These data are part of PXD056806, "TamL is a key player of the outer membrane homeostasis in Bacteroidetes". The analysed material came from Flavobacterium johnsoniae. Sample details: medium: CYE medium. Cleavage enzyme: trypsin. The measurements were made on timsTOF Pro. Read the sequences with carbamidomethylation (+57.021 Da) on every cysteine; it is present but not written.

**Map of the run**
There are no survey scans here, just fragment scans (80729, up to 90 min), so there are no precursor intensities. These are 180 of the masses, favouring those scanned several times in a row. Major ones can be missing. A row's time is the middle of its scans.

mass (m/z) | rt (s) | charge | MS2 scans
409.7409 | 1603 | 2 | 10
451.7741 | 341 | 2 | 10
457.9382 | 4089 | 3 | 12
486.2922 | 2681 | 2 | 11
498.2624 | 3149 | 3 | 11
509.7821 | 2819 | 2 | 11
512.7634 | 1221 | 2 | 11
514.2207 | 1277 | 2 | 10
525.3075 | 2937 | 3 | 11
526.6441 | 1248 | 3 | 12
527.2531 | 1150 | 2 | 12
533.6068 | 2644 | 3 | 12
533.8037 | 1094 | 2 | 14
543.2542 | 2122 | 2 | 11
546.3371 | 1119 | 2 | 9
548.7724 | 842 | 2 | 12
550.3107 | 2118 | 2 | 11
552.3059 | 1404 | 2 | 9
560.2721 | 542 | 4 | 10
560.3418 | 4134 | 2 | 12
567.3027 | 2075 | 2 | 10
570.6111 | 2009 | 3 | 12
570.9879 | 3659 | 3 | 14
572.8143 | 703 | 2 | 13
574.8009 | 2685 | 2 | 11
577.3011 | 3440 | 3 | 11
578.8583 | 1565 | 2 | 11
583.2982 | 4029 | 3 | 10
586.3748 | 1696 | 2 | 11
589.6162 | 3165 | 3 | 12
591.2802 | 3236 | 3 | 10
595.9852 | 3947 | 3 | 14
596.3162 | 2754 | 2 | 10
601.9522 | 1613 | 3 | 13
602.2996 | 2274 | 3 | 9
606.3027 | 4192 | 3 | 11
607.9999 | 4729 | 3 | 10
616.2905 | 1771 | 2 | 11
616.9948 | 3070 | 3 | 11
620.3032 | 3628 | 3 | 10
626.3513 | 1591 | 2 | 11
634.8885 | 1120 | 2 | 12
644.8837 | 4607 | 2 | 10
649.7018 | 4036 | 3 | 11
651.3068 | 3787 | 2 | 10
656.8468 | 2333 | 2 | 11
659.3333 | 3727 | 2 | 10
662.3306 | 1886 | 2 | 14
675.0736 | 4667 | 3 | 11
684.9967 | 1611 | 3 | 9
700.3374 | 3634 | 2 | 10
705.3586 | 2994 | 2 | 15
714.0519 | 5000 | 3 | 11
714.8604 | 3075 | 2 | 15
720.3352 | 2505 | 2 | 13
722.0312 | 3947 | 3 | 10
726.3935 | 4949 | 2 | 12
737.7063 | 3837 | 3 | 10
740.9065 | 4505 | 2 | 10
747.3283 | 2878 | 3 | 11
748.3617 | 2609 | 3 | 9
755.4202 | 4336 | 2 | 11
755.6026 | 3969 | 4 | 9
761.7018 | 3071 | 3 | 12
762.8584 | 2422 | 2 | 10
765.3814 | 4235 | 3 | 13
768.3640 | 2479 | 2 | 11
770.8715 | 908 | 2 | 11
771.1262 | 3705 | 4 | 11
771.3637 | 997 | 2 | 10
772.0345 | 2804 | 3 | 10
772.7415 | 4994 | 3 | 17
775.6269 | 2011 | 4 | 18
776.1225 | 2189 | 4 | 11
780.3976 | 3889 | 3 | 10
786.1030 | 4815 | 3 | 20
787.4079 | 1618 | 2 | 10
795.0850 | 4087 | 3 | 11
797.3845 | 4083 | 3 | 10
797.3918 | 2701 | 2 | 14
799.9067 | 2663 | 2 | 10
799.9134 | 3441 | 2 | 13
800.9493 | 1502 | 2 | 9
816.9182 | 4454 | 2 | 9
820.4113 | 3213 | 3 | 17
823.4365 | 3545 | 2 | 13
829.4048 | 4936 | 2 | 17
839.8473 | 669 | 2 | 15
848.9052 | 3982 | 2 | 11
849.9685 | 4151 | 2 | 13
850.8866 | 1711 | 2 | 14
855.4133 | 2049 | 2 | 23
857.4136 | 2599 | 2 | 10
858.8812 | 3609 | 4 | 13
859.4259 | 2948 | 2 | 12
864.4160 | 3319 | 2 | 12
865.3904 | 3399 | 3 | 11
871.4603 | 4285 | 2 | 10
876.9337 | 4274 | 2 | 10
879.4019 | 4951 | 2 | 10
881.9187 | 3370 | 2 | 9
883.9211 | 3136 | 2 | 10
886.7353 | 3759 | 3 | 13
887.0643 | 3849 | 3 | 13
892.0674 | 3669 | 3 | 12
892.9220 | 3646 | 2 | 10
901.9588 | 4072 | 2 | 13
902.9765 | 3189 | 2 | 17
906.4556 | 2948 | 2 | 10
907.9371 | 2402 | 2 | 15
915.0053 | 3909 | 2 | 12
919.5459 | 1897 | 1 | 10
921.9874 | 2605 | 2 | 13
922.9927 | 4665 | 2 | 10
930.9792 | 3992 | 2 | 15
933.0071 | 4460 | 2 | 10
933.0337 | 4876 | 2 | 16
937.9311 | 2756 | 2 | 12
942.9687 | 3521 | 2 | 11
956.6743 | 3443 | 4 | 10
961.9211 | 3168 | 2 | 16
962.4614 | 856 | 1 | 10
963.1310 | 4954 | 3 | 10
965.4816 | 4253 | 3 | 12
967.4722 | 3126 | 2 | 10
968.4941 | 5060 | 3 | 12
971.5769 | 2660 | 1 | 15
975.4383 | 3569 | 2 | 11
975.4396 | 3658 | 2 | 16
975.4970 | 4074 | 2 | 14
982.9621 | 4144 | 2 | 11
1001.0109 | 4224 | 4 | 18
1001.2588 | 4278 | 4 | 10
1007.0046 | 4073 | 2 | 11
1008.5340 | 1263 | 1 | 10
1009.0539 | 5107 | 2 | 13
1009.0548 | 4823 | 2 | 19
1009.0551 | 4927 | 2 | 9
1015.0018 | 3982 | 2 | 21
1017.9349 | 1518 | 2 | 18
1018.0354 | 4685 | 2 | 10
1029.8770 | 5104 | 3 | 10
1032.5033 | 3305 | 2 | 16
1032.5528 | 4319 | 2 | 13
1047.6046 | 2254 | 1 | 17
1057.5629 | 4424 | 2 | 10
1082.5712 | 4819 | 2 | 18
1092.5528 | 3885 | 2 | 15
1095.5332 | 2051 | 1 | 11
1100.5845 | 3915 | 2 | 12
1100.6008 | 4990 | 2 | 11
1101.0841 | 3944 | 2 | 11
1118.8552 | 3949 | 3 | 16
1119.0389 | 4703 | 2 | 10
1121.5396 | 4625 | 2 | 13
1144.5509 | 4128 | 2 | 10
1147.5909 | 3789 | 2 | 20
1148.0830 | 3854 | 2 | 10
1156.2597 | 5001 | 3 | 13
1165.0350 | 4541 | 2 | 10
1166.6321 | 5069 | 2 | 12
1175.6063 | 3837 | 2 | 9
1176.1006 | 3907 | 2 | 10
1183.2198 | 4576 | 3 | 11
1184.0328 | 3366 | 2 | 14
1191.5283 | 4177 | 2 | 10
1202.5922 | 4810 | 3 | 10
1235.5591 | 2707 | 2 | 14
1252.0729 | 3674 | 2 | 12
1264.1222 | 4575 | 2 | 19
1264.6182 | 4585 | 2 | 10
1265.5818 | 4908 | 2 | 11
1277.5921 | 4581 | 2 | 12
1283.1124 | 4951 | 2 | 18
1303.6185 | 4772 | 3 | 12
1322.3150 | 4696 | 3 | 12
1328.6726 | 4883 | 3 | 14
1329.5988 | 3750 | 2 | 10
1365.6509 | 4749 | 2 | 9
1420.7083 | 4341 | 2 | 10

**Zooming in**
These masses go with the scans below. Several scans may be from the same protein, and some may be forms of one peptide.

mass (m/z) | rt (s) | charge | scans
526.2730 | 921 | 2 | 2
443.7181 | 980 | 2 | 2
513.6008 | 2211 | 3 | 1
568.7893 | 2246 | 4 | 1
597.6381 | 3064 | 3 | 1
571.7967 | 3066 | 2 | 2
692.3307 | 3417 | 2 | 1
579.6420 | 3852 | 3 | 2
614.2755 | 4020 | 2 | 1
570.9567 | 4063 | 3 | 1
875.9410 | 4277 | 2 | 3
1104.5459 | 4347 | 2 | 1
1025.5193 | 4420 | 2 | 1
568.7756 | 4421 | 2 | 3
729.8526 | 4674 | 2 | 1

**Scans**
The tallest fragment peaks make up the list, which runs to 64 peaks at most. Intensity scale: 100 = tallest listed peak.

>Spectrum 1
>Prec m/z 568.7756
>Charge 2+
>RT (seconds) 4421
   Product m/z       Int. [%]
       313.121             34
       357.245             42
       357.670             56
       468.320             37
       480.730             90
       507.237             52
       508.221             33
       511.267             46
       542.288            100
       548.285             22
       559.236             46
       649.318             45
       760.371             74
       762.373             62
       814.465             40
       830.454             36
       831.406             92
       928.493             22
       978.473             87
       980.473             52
Putative peptide: SAFASMFTFK
Conf.: 90%
Competing matches: none
Fragment ions: {"y(4)": 542.288, "y(7)": 831.406, "y(8)-18^2": 480.730, "y(8)": 978.473, "y(6)": 760.371}

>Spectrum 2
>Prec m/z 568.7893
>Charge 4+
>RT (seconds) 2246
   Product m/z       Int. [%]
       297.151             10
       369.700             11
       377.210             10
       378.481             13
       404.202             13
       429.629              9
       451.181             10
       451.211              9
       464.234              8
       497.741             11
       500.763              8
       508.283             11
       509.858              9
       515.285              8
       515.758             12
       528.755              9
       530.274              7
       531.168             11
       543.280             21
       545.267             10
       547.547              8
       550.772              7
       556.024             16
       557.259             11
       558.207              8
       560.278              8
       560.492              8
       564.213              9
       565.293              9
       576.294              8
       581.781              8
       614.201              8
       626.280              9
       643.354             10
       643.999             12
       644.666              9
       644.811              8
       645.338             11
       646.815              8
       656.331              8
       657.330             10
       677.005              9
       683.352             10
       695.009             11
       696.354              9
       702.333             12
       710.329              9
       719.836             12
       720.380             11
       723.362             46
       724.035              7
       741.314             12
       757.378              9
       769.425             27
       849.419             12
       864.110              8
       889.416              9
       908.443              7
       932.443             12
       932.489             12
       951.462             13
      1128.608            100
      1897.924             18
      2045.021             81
Putative peptide: NLDGRVEVTCPVYDHEIKK
Conf.: 90%
Competing matches: none
Fragment ions: {"y(9)": 1128.608, "y(17)": 2045.021, "y(6)": 769.425, "y(16)^3": 643.999, "y(7)": 932.489}

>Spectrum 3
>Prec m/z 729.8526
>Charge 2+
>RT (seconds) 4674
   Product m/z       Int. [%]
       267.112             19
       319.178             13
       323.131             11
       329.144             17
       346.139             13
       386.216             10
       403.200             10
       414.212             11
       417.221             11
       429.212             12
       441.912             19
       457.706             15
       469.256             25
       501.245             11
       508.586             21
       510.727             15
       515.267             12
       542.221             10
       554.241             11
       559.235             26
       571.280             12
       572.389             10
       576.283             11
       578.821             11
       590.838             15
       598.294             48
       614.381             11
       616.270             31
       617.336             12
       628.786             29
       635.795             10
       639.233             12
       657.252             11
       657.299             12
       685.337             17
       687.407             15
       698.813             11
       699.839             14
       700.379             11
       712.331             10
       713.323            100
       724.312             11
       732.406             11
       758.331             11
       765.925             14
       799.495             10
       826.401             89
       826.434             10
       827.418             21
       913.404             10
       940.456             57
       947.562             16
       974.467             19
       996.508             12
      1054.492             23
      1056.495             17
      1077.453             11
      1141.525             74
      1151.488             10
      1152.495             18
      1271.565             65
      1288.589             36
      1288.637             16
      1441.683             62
Putative peptide: GIFSNNLDEFFR
Conf.: 99%
Competing matches: none
Fragment ions: {"y(5)": 713.323, "y(6)": 826.401, "y(9)": 1141.525, "y(10)-17": 1271.565, "y(7)": 940.456, "y(4)": 598.294, "y(10)": 1288.589, "b(6)-17": 616.270, "y(3)": 469.256, "y(8)": 1054.492, "b(5)-18": 501.245, "y(10)-18^2": 635.795}

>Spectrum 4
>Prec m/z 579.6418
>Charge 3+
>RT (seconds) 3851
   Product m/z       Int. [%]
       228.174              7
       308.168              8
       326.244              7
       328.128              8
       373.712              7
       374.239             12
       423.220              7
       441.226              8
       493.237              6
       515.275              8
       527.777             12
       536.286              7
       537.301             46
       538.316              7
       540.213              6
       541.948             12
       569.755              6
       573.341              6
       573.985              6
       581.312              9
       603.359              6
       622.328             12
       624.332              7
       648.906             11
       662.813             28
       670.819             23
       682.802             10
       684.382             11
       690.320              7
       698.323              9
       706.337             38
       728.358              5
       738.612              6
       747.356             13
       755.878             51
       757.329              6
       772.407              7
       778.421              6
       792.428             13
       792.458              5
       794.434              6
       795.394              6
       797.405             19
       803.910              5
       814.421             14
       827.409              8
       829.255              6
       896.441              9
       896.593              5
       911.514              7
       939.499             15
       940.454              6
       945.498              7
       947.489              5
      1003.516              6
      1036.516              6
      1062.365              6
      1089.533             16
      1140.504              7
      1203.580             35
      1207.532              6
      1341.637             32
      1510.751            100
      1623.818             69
Putative peptide: ILVAHNSGFNFYNLK
Conf.: 99%
Competing matches: none
Fragment ions: {"y(13)": 1510.751, "y(14)": 1623.818, "y(13)^2": 755.878, "y(4)": 537.301, "y(12)^2": 706.337, "y(10)": 1203.580, "y(11)^2": 670.819, "y(9)": 1089.533, "b(9)": 939.499, "b(8)": 792.428, "y(13)-17^2": 747.356, "y(14)^3": 541.948, "y(3)": 374.239, "y(5)": 684.382, "b(3)": 326.244, "y(7)": 945.498, "y(8)-17^2": 493.237, "b(10)-17": 1036.516, "y(14)-17^2": 803.910}

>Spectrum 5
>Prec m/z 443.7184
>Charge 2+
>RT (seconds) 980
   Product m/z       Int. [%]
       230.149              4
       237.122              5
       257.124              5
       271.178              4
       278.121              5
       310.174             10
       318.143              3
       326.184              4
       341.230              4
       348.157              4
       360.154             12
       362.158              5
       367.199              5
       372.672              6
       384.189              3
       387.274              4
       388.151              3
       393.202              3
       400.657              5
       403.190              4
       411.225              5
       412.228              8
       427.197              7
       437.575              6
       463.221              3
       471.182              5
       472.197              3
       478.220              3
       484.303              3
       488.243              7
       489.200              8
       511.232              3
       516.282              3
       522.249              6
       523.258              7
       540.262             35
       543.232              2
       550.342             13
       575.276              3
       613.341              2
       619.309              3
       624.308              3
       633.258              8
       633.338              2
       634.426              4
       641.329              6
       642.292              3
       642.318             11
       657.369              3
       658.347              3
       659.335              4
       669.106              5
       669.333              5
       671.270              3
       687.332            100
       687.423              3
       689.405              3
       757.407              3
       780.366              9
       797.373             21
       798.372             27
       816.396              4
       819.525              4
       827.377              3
Putative peptide: AQFETYK
Conf.: 95%
Competing matches: none
Fragment ions: {"y(5)": 687.332, "y(4)": 540.262, "y(6)-17": 798.372, "y(6)-18": 797.373, "y(2)": 310.174, "y(4)-18": 522.249, "y(5)-18": 669.333, "y(3)": 411.225}

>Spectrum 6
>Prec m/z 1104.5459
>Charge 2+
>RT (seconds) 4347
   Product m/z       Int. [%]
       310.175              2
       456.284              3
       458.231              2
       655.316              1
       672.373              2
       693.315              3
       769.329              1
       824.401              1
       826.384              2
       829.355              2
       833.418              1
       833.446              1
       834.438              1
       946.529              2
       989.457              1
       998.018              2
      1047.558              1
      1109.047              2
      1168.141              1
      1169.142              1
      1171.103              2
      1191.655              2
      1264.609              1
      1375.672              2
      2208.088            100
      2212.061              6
Putative peptide: VDDKVLYLTATYGNMVDYK
Conf.: 90%
Competing matches: none
Fragment ions: {"y(12)": 1375.672, "b(4)": 458.231, "b(8)": 946.529, "y(2)": 310.175, "y(7)": 826.384, "y(5)": 655.316, "b(9)": 1047.558, "b(7)": 833.446, "y(8)": 989.457}

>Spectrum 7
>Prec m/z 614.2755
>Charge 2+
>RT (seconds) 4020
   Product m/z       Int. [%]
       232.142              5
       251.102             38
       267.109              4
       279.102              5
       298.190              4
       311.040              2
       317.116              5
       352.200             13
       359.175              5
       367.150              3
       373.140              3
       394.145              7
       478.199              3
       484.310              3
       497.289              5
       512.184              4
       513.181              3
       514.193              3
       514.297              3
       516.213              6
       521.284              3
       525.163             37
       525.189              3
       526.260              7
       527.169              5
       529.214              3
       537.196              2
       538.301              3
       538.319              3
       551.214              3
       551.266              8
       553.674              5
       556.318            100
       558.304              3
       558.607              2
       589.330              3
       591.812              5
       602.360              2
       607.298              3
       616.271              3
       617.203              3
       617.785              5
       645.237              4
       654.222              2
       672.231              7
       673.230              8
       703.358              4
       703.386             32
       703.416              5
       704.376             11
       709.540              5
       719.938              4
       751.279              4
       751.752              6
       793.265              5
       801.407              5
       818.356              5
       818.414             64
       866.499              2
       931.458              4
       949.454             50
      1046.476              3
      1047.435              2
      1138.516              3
Putative peptide: DYMDFPNLGR
Conf.: 99%
Competing matches: none
Fragment ions: {"y(5)": 556.318, "y(7)": 818.414, "y(8)": 949.454, "a(2)": 251.102, "b(4)": 525.163, "y(6)": 703.386, "y(6)^2": 352.200, "MDF internal": 394.145, "b(5)": 672.231, "y(2)": 232.142, "b(6)-18": 751.279, "b(5)-18": 654.222}

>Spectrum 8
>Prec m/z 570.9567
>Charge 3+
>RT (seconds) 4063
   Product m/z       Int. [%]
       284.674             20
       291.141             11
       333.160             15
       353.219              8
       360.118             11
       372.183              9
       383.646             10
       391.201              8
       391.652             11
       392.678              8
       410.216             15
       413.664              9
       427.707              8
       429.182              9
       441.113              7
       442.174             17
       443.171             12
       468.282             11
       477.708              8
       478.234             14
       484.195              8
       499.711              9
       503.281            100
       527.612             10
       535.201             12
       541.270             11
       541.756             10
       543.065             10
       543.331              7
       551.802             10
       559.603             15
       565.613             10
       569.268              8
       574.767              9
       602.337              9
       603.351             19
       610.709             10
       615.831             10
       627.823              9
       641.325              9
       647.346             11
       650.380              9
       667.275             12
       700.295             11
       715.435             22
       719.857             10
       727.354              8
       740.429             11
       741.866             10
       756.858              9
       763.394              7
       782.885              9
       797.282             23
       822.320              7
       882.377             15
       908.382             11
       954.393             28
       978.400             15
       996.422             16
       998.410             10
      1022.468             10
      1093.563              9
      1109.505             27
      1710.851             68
Putative peptide: ANSYWM(+15.99)NIIVDQLK
Conf.: 90%
Competing matches: none
Fragment ions: {"y(4)": 503.281, "prec": 1710.851, "b(9)": 1109.505, "y(6)": 715.435, "b(8)": 996.422, "y(12)^2": 763.394}

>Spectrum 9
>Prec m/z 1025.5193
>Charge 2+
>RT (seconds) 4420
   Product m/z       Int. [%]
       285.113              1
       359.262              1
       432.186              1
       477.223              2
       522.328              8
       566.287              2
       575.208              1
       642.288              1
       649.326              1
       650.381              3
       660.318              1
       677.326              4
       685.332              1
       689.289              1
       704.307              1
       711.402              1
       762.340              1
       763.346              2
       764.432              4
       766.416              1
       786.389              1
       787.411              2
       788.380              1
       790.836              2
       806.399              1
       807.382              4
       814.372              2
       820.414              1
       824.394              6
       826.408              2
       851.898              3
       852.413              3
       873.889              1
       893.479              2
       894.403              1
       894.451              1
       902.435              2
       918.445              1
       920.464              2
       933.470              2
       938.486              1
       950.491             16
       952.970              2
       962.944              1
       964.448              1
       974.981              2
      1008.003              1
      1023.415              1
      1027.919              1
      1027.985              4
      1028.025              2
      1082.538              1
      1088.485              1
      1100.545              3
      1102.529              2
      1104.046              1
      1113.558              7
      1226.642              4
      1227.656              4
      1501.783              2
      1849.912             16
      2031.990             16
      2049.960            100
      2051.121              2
Putative peptide: TVFNSQFLYGENQYLVK
Conf.: 99%
Competing matches: none
Fragment ions: {"y(8)": 950.491, "y(15)": 1849.912, "y(4)": 522.328, "y(9)": 1113.558, "b(7)": 824.394, "y(6)": 764.432, "y(10) iso1": 1227.656, "y(10)": 1226.642, "b(6)": 677.326, "y(5)": 650.381, "b(9)": 1100.545, "y(16)^2": 974.981, "y(8)-17": 933.470, "y(12)": 1501.783, "y(7)": 893.479, "b(8)-17": 920.464, "y(13)-17^2": 786.389, "y(3)": 359.262, "a(6)": 649.326, "b(9)-18": 1082.538}

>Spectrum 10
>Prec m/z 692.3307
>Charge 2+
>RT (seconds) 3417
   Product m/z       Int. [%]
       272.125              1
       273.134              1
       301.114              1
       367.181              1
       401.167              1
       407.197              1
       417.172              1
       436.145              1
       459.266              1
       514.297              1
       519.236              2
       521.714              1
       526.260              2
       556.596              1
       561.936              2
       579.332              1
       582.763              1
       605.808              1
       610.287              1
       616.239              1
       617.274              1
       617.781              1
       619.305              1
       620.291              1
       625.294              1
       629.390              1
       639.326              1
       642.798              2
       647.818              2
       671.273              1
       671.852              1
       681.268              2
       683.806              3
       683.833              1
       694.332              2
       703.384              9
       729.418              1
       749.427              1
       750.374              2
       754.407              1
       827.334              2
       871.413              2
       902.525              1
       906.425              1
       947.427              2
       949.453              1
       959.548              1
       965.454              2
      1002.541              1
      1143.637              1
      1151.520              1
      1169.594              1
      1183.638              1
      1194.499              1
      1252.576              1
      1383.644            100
Against scan 7, this peptide measures about 156.11 Da heavier. Shared peaks include scan 7's y(6) and y(8). Moved by the same mass: that scan's b(4) to 681.268 (b(5) here).
Putative peptide: RDYMDFPNLGR
Conf.: 90%
Competing matches: none
Fragment ions: {"prec": 1383.644, "y(6)": 703.384, "prec-17^2": 683.806, "b(5)": 681.268, "y(4)": 459.266, "y(8)": 949.453, "a(3)": 407.197}

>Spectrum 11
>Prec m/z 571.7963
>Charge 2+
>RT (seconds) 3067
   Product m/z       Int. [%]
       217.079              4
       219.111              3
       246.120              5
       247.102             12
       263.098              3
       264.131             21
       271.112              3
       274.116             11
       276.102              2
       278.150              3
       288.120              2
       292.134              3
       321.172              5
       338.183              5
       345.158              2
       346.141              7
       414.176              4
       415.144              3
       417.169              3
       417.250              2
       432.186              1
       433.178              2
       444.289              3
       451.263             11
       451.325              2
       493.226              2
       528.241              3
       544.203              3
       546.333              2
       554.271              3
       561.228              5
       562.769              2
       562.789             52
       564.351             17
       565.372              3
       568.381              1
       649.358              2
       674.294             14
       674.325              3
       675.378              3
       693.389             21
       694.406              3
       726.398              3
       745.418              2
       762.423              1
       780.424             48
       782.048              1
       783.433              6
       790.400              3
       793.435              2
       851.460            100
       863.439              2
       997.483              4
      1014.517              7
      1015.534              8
Putative peptide: QYTTKLNM(+15.99)K
Conf.: 70%
Competing matches: none
Fragment ions: {"y(7)": 851.460, "prec-18^2": 562.789, "a(2)": 264.131, "b(2)-18": 274.116, "y(8)": 1014.517, "y(8)-17": 997.483, "b(2)": 292.134, "y(5)": 649.358}

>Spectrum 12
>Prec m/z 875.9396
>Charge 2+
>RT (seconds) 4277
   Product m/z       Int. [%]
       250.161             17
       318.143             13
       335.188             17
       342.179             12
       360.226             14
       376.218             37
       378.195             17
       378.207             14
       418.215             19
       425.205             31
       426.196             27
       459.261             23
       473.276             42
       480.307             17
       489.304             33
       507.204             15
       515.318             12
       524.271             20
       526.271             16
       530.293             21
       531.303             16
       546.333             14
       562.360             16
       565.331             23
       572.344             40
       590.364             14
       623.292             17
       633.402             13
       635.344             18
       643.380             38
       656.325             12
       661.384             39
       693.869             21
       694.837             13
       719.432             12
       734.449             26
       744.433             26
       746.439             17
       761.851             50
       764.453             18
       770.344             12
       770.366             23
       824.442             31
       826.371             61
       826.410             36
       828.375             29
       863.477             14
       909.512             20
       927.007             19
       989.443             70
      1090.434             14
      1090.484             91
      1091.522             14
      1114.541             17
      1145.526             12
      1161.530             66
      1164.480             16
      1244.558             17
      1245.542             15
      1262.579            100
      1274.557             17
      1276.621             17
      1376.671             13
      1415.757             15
Relative to scan 6, the neutral mass is about 457.21 Da lighter. Shared peaks include that scan's y(7) and y(8). Shifted by that mass: scan 6's b(8) to 489.304 (b(4) here).
Putative peptide: VLYLTATYGNMVDYK
Conf.: 99%
Competing matches: none
Fragment ions: {"y(11)": 1262.579, "y(9)": 1090.484, "y(8)": 989.443, "y(10)": 1161.530, "y(7)": 826.371, "b(5)-18": 572.344, "b(6)": 661.384, "b(6)-18": 643.380, "b(3)": 376.218, "y(14)^2": 826.410, "b(4)": 489.304, "y(3)": 425.205, "b(7)-18": 744.433, "y(4)": 524.271, "y(11)-18": 1244.558, "a(5)": 562.360, "y(11)-17": 1245.542, "b(5)": 590.364, "a(6)": 633.402}

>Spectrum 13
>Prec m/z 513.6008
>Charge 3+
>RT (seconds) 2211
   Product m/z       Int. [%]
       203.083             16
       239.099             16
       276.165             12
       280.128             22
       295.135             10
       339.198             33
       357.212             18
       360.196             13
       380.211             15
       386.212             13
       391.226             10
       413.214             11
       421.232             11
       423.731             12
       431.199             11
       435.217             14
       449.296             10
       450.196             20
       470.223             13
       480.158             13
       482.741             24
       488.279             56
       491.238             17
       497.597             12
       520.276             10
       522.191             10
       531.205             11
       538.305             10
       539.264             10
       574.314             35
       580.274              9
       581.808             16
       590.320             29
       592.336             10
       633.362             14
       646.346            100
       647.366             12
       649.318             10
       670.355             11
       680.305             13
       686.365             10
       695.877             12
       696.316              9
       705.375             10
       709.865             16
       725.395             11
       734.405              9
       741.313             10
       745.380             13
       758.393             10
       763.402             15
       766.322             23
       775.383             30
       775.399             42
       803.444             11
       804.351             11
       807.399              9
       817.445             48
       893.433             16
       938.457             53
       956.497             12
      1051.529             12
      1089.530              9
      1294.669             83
Putative peptide: MIDKLYEASNAGVK
Conf.: 99%
Competing matches: none
Fragment ions: {"y(7)": 646.346, "y(12)": 1294.669, "y(5)": 488.279, "y(9)": 938.457, "y(8)": 775.399, "y(11)^2": 590.320, "b(8)^2": 482.741, "y(4)-17": 357.212, "y(11)-17^2": 581.808, "b(7)": 893.433, "b(9)": 1051.529, "y(13)-17^2": 695.877, "DKLY internal": 520.276}

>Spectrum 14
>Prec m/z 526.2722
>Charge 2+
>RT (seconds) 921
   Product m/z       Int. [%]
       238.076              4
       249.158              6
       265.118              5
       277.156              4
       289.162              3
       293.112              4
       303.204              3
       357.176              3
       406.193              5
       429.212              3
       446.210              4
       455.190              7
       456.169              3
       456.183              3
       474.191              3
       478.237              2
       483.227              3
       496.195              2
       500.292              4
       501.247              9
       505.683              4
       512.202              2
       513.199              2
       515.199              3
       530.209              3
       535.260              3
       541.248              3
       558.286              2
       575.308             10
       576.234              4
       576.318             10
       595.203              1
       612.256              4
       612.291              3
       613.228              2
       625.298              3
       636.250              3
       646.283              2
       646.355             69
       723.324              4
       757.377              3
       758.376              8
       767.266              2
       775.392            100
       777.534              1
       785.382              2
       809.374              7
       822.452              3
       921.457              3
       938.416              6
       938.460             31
Compared with scan 13, the neutral mass is about 487.25 Da lighter. Recurring here: scan 13's y(7), y(8) and y(9).
Putative peptide: LYEASNAGVK
Conf.: 99%
Competing matches: none
Fragment ions: {"y(8)": 775.392, "y(7)": 646.355, "y(9)": 938.460, "y(6)": 575.308, "y(8)-17": 758.376, "a(2)": 249.158, "b(3)": 406.193, "YE-28 internal": 265.118, "b(2)": 277.156, "YE internal": 293.112, "y(3)": 303.204, "y(8)-18": 757.377, "y(6)-17": 558.286}

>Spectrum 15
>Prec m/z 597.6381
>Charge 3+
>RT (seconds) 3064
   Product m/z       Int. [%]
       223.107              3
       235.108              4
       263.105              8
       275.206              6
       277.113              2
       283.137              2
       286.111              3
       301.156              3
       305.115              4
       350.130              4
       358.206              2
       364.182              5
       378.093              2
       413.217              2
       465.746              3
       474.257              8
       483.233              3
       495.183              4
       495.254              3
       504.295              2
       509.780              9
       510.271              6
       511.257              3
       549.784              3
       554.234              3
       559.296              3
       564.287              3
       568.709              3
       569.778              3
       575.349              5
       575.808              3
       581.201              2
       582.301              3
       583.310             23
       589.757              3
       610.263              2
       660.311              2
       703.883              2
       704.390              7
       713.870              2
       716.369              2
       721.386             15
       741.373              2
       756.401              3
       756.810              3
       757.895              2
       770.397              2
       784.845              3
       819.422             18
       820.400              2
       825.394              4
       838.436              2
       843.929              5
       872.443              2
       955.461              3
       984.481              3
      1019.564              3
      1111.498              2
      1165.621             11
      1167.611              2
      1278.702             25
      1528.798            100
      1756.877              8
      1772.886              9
Putative peptide: DFSYIFAKDEATQKK
Conf.: 99%
Competing matches: none
Fragment ions: {"y(13)": 1528.798, "y(11)": 1278.702, "y(10)^2": 583.310, "y(7)": 819.422, "y(12)^2": 721.386, "y(10)": 1165.621, "y(9)^2": 509.780, "b(2)": 263.105, "y(8)^2": 474.257, "y(6)": 704.390, "y(13)^3": 510.271, "y(2)": 275.206, "y(5)": 575.349, "a(2)": 235.108, "b(4)-18": 495.183, "b(3)": 350.130, "FSYI internal": 511.257, "y(8)-17^2": 465.746, "y(14)^3": 559.296, "y(13)-17^2": 756.401, "b(8)-17": 955.461, "TQK internal": 358.206, "y(14)^2": 838.436}

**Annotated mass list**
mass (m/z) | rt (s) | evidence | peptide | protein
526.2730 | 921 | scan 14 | LYEASNAGVK | ppk
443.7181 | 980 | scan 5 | AQFETYK | ppk
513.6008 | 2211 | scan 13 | MIDKLYEASNAGVK | ppk
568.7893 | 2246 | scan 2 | NLDGRVEVTCPVYDHEIKK | ppk
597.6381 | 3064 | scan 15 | DFSYIFAKDEATQKK | Pyrrolo-quinoline quinone repeat domain-containing protein (A5FNF3)
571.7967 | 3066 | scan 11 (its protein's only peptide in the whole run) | QYTTKLNM(+15.99)K (uncertain) | DUF5777 domain-containing protein (A0A1M5KNF6), if the peptide is right (rests on one peptide)
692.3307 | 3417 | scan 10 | RDYMDFPNLGR | ppk
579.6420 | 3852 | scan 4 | ILVAHNSGFNFYNLK | Pyrrolo-quinoline quinone repeat domain-containing protein (A5FNF3)
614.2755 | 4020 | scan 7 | DYMDFPNLGR | ppk
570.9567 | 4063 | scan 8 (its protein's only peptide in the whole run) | ANSYWM(+15.99)NIIVDQLK | MEROPS peptidase family M16 (A5FCX5) (rests on one peptide)
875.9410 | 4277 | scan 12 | VLYLTATYGNMVDYK | Pyrrolo-quinoline quinone repeat domain-containing protein (A5FNF3)
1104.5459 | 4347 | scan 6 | VDDKVLYLTATYGNMVDYK | Pyrrolo-quinoline quinone repeat domain-containing protein (A5FNF3)
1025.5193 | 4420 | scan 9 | TVFNSQFLYGENQYLVK | Pyrrolo-quinoline quinone repeat domain-containing protein (A5FNF3)
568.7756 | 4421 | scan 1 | SAFASMFTFK | Pyrrolo-quinoline quinone repeat domain-containing protein (A5FNF3)
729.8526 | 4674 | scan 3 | GIFSNNLDEFFR | ppk

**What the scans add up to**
- Scans 1, 4, 6, 9, 12 and 15: 6 peptides of Pyrrolo-quinoline quinone repeat domain-containing protein (Fjoh_0237, A5FNF3). These scans cover residues 134-150, 180-189, 287-301, 365-383 and 572-586 of its 635 residues.
- Scans 2, 3, 5, 7, 10, 13 and 14: 7 peptides of Polyphosphate kinase (ppk, A0A1M5IBI1). These scans cover residues 39-50, 296-306, 541-554, 613-631 and 669-675 of its 692 residues.